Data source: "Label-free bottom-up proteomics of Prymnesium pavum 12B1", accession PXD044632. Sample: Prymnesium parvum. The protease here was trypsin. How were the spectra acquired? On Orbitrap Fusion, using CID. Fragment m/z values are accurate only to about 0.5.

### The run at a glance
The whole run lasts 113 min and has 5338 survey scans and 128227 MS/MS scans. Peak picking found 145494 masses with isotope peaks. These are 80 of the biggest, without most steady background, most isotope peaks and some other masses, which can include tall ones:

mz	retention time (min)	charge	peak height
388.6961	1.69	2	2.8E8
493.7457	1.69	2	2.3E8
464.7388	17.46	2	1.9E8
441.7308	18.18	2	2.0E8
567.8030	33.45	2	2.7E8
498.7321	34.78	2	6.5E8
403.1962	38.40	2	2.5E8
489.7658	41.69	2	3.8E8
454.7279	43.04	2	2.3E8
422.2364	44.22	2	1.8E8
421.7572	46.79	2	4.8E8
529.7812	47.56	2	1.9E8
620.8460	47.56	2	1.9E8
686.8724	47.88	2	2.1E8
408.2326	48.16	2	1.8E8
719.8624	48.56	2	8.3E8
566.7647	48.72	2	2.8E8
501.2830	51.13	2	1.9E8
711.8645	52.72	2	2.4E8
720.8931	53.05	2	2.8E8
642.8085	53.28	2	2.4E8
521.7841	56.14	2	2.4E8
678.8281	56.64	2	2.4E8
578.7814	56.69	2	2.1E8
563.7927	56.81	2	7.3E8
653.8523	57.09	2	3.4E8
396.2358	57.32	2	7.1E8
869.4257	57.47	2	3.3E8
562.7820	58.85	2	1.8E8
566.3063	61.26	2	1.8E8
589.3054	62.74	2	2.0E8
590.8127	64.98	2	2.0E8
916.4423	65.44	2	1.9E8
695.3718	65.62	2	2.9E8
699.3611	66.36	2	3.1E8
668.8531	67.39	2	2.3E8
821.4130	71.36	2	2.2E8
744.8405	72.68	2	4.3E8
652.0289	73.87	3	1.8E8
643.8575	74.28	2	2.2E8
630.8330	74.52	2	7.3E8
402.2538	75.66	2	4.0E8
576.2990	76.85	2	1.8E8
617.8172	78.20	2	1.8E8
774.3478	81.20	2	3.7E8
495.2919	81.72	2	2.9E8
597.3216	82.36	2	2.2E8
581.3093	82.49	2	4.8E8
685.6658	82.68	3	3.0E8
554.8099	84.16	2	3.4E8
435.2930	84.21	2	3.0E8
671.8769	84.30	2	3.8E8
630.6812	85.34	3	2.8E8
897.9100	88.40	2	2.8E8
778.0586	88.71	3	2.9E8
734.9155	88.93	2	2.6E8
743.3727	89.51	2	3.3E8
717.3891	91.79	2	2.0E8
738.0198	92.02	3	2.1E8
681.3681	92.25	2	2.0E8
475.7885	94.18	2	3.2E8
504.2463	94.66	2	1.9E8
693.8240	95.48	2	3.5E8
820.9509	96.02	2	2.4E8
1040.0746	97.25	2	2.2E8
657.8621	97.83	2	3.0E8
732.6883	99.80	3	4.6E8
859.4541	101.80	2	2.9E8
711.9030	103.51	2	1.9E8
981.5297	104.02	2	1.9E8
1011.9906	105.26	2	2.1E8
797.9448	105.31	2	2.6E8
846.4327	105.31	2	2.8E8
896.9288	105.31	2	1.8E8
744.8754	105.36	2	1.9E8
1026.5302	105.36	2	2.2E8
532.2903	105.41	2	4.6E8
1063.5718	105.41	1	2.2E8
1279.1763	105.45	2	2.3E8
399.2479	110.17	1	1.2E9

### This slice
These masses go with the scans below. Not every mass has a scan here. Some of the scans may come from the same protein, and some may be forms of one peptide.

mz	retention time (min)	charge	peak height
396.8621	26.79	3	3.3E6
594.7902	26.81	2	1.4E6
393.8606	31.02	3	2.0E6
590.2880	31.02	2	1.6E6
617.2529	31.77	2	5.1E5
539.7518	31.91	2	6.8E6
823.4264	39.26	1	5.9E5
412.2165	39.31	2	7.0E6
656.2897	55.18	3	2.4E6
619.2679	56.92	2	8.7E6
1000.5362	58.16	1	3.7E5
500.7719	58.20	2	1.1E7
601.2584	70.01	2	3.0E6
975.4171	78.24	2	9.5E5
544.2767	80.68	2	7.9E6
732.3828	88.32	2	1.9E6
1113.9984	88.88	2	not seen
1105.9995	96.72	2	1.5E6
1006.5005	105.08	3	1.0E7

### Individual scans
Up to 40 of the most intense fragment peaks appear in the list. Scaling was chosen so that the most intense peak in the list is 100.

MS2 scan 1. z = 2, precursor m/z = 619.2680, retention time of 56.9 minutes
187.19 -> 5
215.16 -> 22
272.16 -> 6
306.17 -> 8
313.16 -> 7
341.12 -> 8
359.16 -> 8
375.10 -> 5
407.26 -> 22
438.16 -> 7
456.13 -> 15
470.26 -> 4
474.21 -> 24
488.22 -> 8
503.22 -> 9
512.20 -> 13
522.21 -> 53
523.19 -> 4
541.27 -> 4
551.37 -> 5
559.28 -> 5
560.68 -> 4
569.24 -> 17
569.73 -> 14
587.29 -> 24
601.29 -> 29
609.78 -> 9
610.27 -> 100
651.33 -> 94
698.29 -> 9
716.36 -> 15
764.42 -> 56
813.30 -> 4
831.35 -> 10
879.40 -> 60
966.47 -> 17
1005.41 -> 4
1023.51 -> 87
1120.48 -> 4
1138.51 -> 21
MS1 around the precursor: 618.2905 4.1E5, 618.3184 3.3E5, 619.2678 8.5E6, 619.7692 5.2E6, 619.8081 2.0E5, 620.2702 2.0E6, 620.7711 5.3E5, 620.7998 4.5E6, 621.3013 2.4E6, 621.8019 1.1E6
Candidate peptides:
#1 VDGSDLEDTMR, very high
Source protein: Transketolase-like pyrimidine-binding domain-containing protein (AB1Y20_007829, A0AB34ISY3)
Interpreted peaks: precursor-H2O^2 at 610.27; y5 at 651.33; y9 at 1023.51; y7 at 879.40; y6 at 764.42; y4 at 522.21; b6 at 587.29; b5 at 474.21; y3 at 407.26; b2 at 215.16; y10 at 1138.51; b6-H2O at 569.24; y8 at 966.47; b7 at 716.36; b5-H2O at 456.13; y10^2 at 569.73; y9^2 at 512.20; b8 at 831.35; b7-H2O at 698.29; y9-H2O^2 at 503.22; b4-H2O at 341.12; b4 at 359.16; y2 at 306.17; b3 at 272.16; a6 at 559.28; a2 at 187.19; y4 isotope at 523.19; y10-H2O^2 at 560.68; b8-H2O at 813.30; y10-H2O at 1120.48; y9-H2O at 1005.41

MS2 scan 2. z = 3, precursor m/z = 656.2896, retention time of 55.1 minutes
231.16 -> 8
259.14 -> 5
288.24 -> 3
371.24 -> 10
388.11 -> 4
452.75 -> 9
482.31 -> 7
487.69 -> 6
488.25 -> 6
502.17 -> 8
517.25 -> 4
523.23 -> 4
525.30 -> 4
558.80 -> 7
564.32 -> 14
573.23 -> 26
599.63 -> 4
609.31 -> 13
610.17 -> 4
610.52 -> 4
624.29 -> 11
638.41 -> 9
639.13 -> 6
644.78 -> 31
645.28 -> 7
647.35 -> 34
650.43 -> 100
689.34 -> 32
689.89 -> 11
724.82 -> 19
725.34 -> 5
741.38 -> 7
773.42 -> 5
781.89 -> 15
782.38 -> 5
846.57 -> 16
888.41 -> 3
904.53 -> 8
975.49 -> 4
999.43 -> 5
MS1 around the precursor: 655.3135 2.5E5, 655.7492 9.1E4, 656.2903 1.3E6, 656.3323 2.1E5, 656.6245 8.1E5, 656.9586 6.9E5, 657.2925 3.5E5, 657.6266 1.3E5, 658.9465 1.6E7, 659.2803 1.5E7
Candidate peptides:
#1 QFENAC[+57.0215]NQAYMQGHIR, very high
Source protein: Transketolase-like pyrimidine-binding domain-containing protein (AB1Y20_007829, A0AB34ISY3)
Interpreted peaks: precursor-H2O^3 at 650.43; y11^2 at 689.34; b5-NH3 at 573.23; y12^2 at 724.82; y14^2 at 846.57; y13^2 at 781.89; y10^2 at 609.31; y6^2 at 371.24; y7^2 at 452.75; y7 at 904.53; b4-NH3 at 502.17; y4 at 482.31; y6 at 741.38; b2-NH3 at 259.14; b9-H2O^2 at 523.23; b3-NH3 at 388.11; y8 at 975.49; y2 at 288.24

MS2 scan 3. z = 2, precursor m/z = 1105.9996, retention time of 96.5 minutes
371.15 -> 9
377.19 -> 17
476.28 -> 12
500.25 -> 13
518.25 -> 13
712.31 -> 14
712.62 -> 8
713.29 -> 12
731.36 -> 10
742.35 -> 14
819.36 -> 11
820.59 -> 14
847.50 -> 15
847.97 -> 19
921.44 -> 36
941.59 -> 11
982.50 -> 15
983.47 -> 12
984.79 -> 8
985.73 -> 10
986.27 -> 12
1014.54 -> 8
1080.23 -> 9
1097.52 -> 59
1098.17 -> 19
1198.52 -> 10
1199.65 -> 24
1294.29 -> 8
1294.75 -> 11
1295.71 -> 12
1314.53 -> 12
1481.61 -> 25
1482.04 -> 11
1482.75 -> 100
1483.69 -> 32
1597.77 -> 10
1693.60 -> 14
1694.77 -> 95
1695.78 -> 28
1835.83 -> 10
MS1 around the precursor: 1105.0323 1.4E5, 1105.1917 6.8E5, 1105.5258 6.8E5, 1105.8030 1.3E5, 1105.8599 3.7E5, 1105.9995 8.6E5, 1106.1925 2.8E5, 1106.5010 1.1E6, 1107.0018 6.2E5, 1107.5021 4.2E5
Candidate peptides:
#1 QLEFPDPADTDYNSAAVMAR, very high
Source protein: Transketolase-like pyrimidine-binding domain-containing protein (AB1Y20_007829, A0AB34ISY3)
Interpreted peaks: y10 at 1097.52; y14 at 1481.61; y3 at 377.19; y16^2 at 847.50; y9 at 982.50; y16 at 1693.60; b6-H2O at 712.31; b4-H2O at 500.25; b4 at 518.25; y4 at 476.28; y8 at 819.36; y11 at 1198.52; y18^2 at 985.73; b3 at 371.15

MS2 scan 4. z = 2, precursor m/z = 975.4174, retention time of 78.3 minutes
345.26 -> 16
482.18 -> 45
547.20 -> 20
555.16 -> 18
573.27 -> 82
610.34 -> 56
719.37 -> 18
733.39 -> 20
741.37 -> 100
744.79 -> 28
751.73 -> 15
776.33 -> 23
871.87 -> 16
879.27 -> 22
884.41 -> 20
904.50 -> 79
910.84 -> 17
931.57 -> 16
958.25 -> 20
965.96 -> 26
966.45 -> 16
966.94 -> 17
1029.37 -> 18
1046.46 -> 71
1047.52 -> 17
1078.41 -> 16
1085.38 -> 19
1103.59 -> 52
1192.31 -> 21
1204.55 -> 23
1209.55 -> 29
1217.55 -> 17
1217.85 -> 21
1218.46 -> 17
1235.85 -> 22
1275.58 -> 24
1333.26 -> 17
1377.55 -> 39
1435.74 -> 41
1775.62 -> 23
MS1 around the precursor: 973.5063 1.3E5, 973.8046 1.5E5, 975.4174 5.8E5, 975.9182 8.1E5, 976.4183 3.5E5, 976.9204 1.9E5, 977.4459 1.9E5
Relative to scan 2, this peptide measures about 17.03 Da lighter. The peaks in common include that scan's y4, y6 and y7.
Candidate peptides:
#1 [-17.0265]-QFENAC[+57.0215]NQAYMQGHIR, very high
Source protein: Transketolase-like pyrimidine-binding domain-containing protein (AB1Y20_007829, A0AB34ISY3)
Interpreted peaks: y6 at 741.37; b5 at 573.27; y7 at 904.50; b9 at 1046.46; y5 at 610.34; y9 at 1103.59; y4 at 482.18; y11 at 1377.55; b10 at 1209.55; b15 at 1775.62; y10 at 1217.85; b6 at 733.39; b8-NH3 at 958.25; b9-NH3 at 1029.37; b5-H2O at 555.16; b9 isotope at 1047.52; precursor-H2O^2 at 966.45

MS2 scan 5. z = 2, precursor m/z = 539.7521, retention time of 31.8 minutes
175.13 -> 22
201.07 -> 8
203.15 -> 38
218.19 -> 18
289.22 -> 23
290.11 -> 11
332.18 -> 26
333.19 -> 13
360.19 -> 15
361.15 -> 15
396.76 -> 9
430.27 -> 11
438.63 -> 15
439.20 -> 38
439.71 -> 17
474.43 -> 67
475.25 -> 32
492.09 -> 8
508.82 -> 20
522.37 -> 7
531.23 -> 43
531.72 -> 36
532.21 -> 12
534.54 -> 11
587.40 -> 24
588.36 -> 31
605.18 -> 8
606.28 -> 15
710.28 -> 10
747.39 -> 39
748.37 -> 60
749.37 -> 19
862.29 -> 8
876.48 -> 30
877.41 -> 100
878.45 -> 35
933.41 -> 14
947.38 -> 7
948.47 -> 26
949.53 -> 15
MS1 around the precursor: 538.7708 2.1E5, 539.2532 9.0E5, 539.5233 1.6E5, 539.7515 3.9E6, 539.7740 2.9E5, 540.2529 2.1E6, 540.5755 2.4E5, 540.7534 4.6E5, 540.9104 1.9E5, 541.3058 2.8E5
Candidate peptides:
#1 MAEC[+57.0215]LNAAAK, very high
Source protein: Transketolase-like pyrimidine-binding domain-containing protein (AB1Y20_007829, A0AB34ISY3)
Interpreted peaks: y5 or y9^2 at 474.43; y7 at 747.39; y8^2 at 439.20; b2 at 203.15; precursor-NH3^2 at 531.72; y8 at 876.48; b3 at 332.18; y6 at 587.40; y3 at 289.22; a2 at 175.13; y2 at 218.19; y4 at 360.19; b4 at 492.09; b5 at 605.18; y2-NH3 at 201.07; y9 at 947.38

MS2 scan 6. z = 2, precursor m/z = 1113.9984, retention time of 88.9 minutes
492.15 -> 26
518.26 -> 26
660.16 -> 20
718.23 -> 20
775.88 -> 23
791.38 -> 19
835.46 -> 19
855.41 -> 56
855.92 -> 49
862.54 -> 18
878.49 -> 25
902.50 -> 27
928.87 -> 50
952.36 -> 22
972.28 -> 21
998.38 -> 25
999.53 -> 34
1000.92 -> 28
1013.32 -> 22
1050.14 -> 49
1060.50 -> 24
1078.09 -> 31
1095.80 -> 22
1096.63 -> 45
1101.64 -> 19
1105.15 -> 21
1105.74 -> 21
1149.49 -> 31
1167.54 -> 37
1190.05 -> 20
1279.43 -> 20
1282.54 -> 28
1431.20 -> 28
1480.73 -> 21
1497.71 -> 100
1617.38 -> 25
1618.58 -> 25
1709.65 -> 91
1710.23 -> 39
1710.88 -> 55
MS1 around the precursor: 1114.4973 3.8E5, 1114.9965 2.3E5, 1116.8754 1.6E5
Relative to scan 3, the neutral mass is about 16.00 Da heavier. Shared peaks include that scan's b4. Moved by the same mass: scan 3's y4 to 492.15, y8 to 835.46, y9 to 998.38, y14 to 1497.71, y16 to 1709.65.
Candidate peptides:
#1 QLEFPDPADTDYNSAAVM[+15.9949]AR, high
Source protein: Transketolase-like pyrimidine-binding domain-containing protein (AB1Y20_007829, A0AB34ISY3)
Interpreted peaks: y14 at 1497.71; y16 at 1709.65; y16^2 at 855.41; y17^2 at 928.87; y19^2 at 1050.14; b4 at 518.26; y4 at 492.15; y9 at 998.38; b9 at 1013.32; y14-NH3 at 1480.73; precursor-H2O^2 at 1105.15; y8 at 835.46

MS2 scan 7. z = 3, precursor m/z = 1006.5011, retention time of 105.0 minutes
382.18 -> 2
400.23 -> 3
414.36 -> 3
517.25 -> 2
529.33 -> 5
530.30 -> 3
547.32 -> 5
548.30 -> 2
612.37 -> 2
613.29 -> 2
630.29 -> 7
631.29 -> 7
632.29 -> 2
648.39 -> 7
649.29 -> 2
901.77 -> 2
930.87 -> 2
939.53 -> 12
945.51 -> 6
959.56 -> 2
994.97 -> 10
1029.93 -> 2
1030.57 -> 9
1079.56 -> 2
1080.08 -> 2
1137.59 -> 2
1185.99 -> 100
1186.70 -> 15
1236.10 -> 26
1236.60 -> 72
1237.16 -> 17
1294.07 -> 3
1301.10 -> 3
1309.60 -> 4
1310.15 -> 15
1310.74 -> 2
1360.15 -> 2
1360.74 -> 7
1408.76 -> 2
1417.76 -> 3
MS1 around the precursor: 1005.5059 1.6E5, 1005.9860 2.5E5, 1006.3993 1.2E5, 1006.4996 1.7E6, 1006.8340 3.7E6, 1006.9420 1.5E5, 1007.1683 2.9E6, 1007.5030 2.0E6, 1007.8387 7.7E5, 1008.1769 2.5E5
Candidate peptides:
#1 AINTFTPDVAQNSDVFLQGEHYGVPGIK, high
Source protein: Transketolase-like pyrimidine-binding domain-containing protein (AB1Y20_007829, A0AB34ISY3)
Interpreted peaks: y22^2 at 1185.99; y23^2 at 1236.60; y24^2 at 1310.15; y26-H2O^3 or y26-NH3^3 at 939.53; y18^2 at 994.97; b10 at 1030.57; b6-NH3 at 631.29; b6-H2O at 630.29; b6 at 648.39; y26^3 at 945.51; b5-H2O at 529.33; b5 at 547.32; y4 at 414.36; b4 at 400.23; b6-NH3 isotope at 632.29; y19^2 at 1029.93; b6 isotope at 649.29; b5 isotope at 548.30; b9 at 959.56

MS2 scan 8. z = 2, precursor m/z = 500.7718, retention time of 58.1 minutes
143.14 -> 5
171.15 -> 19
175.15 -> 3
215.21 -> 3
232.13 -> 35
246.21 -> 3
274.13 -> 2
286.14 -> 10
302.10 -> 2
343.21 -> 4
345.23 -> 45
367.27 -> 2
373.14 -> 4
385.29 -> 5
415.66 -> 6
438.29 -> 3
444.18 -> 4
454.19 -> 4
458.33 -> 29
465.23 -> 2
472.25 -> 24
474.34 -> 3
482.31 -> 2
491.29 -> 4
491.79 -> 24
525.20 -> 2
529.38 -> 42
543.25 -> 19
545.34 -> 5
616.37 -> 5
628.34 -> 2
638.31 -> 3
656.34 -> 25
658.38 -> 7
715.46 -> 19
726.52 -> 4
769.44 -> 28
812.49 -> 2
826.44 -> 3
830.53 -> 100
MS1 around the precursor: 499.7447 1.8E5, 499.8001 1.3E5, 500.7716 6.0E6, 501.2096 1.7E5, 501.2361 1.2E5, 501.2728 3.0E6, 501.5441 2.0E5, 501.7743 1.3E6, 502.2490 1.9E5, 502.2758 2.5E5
Candidate peptides:
#1 AVDGEAILGR, very high
Source protein: Transketolase-like pyrimidine-binding domain-containing protein (AB1Y20_007829, A0AB34ISY3)
Interpreted peaks: y8 at 830.53; y3 at 345.23; y5 at 529.38; y2 at 232.13; y4 at 458.33; b8 at 769.44; b7 at 656.34; precursor-H2O^2 at 491.79; b5 at 472.25; b2 at 171.15; y7 at 715.46; b6 at 543.25; b3 at 286.14; y6 at 658.38; a2 at 143.14; b4 at 343.21; b5-H2O at 454.19; b9 at 826.44; y2-NH3 at 215.21; y1 at 175.15; b7-H2O at 638.31; y8-H2O at 812.49; b6-H2O at 525.20; a7 at 628.34

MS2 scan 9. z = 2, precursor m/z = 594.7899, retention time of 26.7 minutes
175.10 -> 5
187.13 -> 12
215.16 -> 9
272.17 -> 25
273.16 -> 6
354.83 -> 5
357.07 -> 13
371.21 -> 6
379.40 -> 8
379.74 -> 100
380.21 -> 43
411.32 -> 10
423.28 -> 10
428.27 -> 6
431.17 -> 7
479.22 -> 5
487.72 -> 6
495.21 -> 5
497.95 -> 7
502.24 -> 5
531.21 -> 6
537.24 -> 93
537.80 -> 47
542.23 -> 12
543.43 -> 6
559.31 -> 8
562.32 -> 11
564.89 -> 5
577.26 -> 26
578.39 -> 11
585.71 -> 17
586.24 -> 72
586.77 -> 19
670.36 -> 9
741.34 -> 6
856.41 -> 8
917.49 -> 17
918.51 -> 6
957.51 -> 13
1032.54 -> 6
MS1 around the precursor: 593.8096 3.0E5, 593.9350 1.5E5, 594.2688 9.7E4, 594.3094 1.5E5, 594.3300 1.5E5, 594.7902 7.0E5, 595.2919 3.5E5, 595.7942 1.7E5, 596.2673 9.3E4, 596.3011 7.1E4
Candidate peptides:
#1 DVTDAQMRPR, very high
Source protein: Transketolase-like pyrimidine-binding domain-containing protein (AB1Y20_007829, A0AB34ISY3)
Interpreted peaks: y6^2 at 379.74; y9^2 at 537.24; precursor-H2O^2 at 586.24; y2 at 272.17; precursor-NH3^2 at 586.77; b8 at 917.49; y8-NH3 at 957.51; a2 at 187.13; y4-NH3 at 542.23; y3-NH3 at 411.32; y5-NH3 at 670.36; b2 at 215.16; y4 at 559.31; y7-NH3 at 856.41; b4 at 431.17; y3 at 428.27; y8^2 at 487.72; y6-NH3 at 741.34; b8 isotope at 918.51; y1 at 175.10; b5 at 502.24

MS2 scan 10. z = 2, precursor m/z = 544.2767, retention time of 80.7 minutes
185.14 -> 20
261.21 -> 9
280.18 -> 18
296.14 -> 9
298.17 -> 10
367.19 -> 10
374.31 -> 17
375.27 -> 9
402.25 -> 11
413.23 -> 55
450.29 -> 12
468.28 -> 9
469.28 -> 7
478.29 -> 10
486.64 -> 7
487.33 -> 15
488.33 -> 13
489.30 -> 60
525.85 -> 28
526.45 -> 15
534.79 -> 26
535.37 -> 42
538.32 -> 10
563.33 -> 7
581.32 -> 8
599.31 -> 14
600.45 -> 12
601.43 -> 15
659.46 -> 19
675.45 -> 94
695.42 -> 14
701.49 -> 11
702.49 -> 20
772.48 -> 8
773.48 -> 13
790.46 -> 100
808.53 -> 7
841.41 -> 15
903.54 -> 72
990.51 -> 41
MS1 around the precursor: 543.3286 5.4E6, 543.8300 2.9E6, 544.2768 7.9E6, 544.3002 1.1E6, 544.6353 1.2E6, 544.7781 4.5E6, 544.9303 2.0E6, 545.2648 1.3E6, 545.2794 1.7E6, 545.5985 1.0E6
Candidate peptides:
#1 PSIDWSNLR, very high
Source protein: Transketolase-like pyrimidine-binding domain-containing protein (AB1Y20_007829, A0AB34ISY3)
Interpreted peaks: y6 at 790.46; y5 at 675.45; y7 at 903.54; y4 at 489.30; b4 at 413.23; precursor-H2O^2 at 535.37; y8 at 990.51; b2 at 185.14; b3-H2O at 280.18; b5 at 599.31; y3 at 402.25; b3 at 298.17; y6-H2O or a7 at 772.48; b5-H2O at 581.32; y8-H2O^2 at 486.64

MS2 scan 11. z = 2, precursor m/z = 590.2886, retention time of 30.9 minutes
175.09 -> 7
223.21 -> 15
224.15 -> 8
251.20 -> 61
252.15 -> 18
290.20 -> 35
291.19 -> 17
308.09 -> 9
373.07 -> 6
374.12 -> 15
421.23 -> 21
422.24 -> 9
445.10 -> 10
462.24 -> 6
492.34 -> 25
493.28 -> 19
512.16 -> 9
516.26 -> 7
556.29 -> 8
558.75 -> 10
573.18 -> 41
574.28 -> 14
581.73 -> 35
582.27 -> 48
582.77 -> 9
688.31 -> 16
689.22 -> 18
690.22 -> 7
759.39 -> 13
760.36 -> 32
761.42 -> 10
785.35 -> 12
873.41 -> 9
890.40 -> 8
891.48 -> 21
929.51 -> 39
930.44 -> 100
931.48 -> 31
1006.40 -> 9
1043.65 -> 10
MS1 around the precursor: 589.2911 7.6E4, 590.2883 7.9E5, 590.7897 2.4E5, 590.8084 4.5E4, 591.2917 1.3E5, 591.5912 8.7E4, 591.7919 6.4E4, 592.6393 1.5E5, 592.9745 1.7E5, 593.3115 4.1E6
Candidate peptides:
#1 HLGIAPEGDDR, very high
Source protein: Transketolase-like pyrimidine-binding domain-containing protein (AB1Y20_007829, A0AB34ISY3)
Interpreted peaks: b2 at 251.20; precursor-NH3^2 at 582.27; y9 at 929.51; y2 at 290.20; precursor-H2O^2 at 581.73; b5 at 492.34; b4 at 421.23; y6 at 688.31; a2 at 223.21; y7 at 759.39; b3 at 308.09; b9 at 890.40; y1 at 175.09; y4 at 462.24

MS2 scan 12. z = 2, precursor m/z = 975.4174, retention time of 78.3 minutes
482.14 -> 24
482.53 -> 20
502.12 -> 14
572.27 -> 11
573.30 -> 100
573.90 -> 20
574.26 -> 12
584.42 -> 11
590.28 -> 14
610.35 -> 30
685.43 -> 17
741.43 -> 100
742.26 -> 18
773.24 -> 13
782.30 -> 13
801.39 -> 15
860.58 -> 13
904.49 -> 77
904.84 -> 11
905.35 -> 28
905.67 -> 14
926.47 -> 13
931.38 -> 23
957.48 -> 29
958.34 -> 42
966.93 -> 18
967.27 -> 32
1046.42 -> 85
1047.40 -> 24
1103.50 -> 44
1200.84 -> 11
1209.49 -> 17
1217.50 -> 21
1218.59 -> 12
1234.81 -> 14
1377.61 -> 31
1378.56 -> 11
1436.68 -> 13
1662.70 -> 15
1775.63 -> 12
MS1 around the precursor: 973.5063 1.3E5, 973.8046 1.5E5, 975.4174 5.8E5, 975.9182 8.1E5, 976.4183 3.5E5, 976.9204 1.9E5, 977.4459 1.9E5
Same precursor as scan 4 and at about the same time. Shared peaks include that scan's b10, b15, y5, y6, y7, y9, y10 and y11.
Candidate peptides:
#1 [-17.0265]-QFENAC[+57.0215]NQAYMQGHIR, very high
Source protein: Transketolase-like pyrimidine-binding domain-containing protein (AB1Y20_007829, A0AB34ISY3)
Interpreted peaks: b5 at 573.30; y6 at 741.43; b9 at 1046.42; y7 at 904.49; y9 at 1103.50; b8-NH3 at 958.34; precursor-NH3^2 at 967.27; y11 at 1377.61; y5 at 610.35; y8-H2O or b8-H2O at 957.48; b9 isotope at 1047.40; y10 at 1217.50; y6 isotope at 742.26; b10 at 1209.49; b14 at 1662.70; b4 at 502.12; y10 isotope at 1218.59; b15 at 1775.63; y11 isotope at 1378.56

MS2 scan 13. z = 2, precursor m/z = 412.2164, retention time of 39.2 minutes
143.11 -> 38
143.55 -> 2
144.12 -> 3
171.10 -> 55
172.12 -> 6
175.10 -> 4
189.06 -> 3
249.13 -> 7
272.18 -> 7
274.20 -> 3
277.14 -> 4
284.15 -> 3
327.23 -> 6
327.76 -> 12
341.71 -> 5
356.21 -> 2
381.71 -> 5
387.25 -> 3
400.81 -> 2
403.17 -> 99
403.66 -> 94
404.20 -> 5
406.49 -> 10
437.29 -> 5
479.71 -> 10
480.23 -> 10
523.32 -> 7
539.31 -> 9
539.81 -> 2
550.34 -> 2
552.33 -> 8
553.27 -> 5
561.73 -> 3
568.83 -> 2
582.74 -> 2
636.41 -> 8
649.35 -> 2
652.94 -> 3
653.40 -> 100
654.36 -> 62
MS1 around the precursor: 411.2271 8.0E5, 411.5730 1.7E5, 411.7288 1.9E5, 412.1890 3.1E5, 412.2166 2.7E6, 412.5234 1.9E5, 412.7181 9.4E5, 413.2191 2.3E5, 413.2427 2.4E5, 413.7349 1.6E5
Candidate peptides:
#1 AVTDYVR, very high
Source protein: Transketolase-like pyrimidine-binding domain-containing protein (AB1Y20_007829, A0AB34ISY3)
Interpreted peaks: y5 at 653.40; precursor-H2O^2 at 403.17; b2 at 171.10; a2 at 143.11; y5-NH3 at 636.41; y4 at 552.33; b3 at 272.18; y5^2 at 327.23; y3 at 437.29; y1 at 175.10; y2 at 274.20; b4 at 387.25; b6 at 649.35; b5 at 550.34

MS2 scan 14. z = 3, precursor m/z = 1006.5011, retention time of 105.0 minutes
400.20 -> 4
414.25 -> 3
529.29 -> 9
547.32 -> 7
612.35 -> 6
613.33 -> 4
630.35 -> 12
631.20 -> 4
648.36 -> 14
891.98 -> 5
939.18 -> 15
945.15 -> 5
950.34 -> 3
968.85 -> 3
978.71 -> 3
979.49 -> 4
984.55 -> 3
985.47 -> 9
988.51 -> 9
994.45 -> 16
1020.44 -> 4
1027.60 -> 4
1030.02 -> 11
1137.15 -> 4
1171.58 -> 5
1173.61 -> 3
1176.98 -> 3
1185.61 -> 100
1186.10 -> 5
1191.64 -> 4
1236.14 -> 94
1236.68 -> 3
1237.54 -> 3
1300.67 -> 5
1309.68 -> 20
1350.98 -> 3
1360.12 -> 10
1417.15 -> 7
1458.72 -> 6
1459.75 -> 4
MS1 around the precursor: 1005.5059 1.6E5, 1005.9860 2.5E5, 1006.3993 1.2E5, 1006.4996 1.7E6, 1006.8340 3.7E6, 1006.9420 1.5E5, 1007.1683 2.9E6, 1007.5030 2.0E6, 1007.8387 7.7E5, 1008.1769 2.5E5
The same precursor as scan 7 and at about the same time. The peaks in common include that scan's b4, b5, b6, y4, y19^2, y22^2, y23^2 and y24^2.
Candidate peptides:
#1 AINTFTPDVAQNSDVFLQGEHYGVPGIK, high
Source protein: Transketolase-like pyrimidine-binding domain-containing protein (AB1Y20_007829, A0AB34ISY3)
Interpreted peaks: y22^2 at 1185.61; y23^2 at 1236.14; y24^2 at 1309.68; y18^2 at 994.45; y26-H2O^3 at 939.18; b6 at 648.36; b6-H2O at 630.35; y19^2 at 1030.02; y25^2 at 1360.12; y18-H2O^2 at 985.47; b5 at 547.32; y26^2 at 1417.15; y24-H2O^2 at 1300.67; b6-H2O isotope at 631.20; y21^2 at 1137.15; b4 at 400.20; y4 at 414.25

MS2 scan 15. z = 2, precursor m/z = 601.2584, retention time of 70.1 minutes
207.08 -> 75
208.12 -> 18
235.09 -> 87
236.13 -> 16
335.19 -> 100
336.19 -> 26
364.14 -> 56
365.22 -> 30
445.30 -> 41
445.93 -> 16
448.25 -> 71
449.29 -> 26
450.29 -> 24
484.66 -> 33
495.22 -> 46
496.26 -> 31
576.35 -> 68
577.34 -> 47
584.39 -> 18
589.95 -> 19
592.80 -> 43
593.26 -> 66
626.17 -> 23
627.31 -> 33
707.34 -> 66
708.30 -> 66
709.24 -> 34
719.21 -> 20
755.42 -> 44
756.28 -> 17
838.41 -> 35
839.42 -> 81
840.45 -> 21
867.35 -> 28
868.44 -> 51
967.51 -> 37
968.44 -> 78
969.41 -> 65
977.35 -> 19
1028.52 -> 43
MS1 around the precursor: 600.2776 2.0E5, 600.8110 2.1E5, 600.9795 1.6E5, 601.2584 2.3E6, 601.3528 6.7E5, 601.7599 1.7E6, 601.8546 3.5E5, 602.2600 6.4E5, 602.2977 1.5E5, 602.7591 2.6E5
Candidate peptides:
#1 AYEMMQLC[+57.0215]R, very high
Source protein: Transketolase-like pyrimidine-binding domain-containing protein (AB1Y20_007829, A0AB34ISY3)
Interpreted peaks: y2 at 335.19; b2 at 235.09; a2 at 207.08; y3 at 448.25; y4 at 576.35; y5 at 707.34; b3 at 364.14; b4 at 495.22; y7 at 967.51; y6 at 838.41; b7 at 867.35; y3 isotope at 449.29; b5 at 626.17

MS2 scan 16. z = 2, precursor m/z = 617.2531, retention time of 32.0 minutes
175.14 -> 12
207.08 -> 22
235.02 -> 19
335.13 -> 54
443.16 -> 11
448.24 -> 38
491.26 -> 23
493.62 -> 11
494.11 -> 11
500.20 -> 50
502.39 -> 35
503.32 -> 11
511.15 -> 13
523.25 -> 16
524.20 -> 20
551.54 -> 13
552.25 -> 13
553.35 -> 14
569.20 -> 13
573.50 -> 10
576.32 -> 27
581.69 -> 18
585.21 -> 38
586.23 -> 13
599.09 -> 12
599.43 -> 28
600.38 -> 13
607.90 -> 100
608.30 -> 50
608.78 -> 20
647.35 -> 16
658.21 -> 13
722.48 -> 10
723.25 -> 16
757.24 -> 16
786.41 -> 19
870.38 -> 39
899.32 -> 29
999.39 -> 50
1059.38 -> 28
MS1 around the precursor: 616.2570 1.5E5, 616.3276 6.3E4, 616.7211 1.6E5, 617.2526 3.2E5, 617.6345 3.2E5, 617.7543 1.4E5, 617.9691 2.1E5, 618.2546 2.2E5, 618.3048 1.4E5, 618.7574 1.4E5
Against scan 15, this peptide measures about 31.99 Da heavier. Shared peaks include scan 15's b2, y2, y3 and y4. Shifted by that mass: scan 15's b5 to 658.21, b7 to 899.32, y6 to 870.38, y7 to 999.39.
Candidate peptides:
#1 AYEM[+15.9949]M[+15.9949]QLC[+57.0215]R, very high
Source protein: Transketolase-like pyrimidine-binding domain-containing protein (AB1Y20_007829, A0AB34ISY3)
Interpreted peaks: precursor-H2O^2 at 607.90; y2 at 335.13; y7 at 999.39; y7^2 at 500.20; y6 at 870.38; y3 at 448.24; b7 at 899.32; b8 at 1059.38; y4 at 576.32; a2 at 207.08; b2 at 235.02; b6 at 786.41; y8^2 at 581.69; y5 at 723.25; b5 at 658.21; b4 at 511.15; y1 at 175.14

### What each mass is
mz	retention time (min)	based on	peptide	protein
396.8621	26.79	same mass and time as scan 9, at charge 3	DVTDAQMRPR	Transketolase-like pyrimidine-binding domain-containing protein (A0AB34ISY3)
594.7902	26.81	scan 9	DVTDAQMRPR	Transketolase-like pyrimidine-binding domain-containing protein (A0AB34ISY3)
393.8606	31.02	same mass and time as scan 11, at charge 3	HLGIAPEGDDR	Transketolase-like pyrimidine-binding domain-containing protein (A0AB34ISY3)
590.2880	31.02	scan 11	HLGIAPEGDDR	Transketolase-like pyrimidine-binding domain-containing protein (A0AB34ISY3)
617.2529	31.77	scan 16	AYEM[+15.9949]M[+15.9949]QLC[+57.0215]R	Transketolase-like pyrimidine-binding domain-containing protein (A0AB34ISY3)
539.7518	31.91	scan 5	MAEC[+57.0215]LNAAAK	Transketolase-like pyrimidine-binding domain-containing protein (A0AB34ISY3)
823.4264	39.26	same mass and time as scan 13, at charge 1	AVTDYVR	Transketolase-like pyrimidine-binding domain-containing protein (A0AB34ISY3)
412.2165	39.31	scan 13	AVTDYVR	Transketolase-like pyrimidine-binding domain-containing protein (A0AB34ISY3)
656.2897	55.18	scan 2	QFENAC[+57.0215]NQAYMQGHIR	Transketolase-like pyrimidine-binding domain-containing protein (A0AB34ISY3)
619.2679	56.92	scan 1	VDGSDLEDTMR	Transketolase-like pyrimidine-binding domain-containing protein (A0AB34ISY3)
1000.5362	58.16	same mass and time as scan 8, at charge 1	AVDGEAILGR	Transketolase-like pyrimidine-binding domain-containing protein (A0AB34ISY3)
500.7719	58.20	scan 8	AVDGEAILGR	Transketolase-like pyrimidine-binding domain-containing protein (A0AB34ISY3)
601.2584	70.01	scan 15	AYEMMQLC[+57.0215]R	Transketolase-like pyrimidine-binding domain-containing protein (A0AB34ISY3)
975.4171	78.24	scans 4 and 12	[-17.0265]-QFENAC[+57.0215]NQAYMQGHIR	Transketolase-like pyrimidine-binding domain-containing protein (A0AB34ISY3)
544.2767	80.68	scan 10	PSIDWSNLR	Transketolase-like pyrimidine-binding domain-containing protein (A0AB34ISY3)
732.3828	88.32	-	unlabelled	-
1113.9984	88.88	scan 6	QLEFPDPADTDYNSAAVM[+15.9949]AR	Transketolase-like pyrimidine-binding domain-containing protein (A0AB34ISY3)
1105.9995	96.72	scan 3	QLEFPDPADTDYNSAAVMAR	Transketolase-like pyrimidine-binding domain-containing protein (A0AB34ISY3)
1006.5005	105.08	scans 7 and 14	AINTFTPDVAQNSDVFLQGEHYGVPGIK	Transketolase-like pyrimidine-binding domain-containing protein (A0AB34ISY3)

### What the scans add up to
- Scans 1, 2, 3, 4, 5, 6, 7, 8, 9, 10, 11, 12, 13, 14, 15 and 16: 11 peptides of Transketolase-like pyrimidine-binding domain-containing protein (AB1Y20_007829, A0AB34ISY3). These scans cover residues 57-75, 103-127, 227-237, 253-262, 277-315, 319-325 and 412-441 of its 799 residues.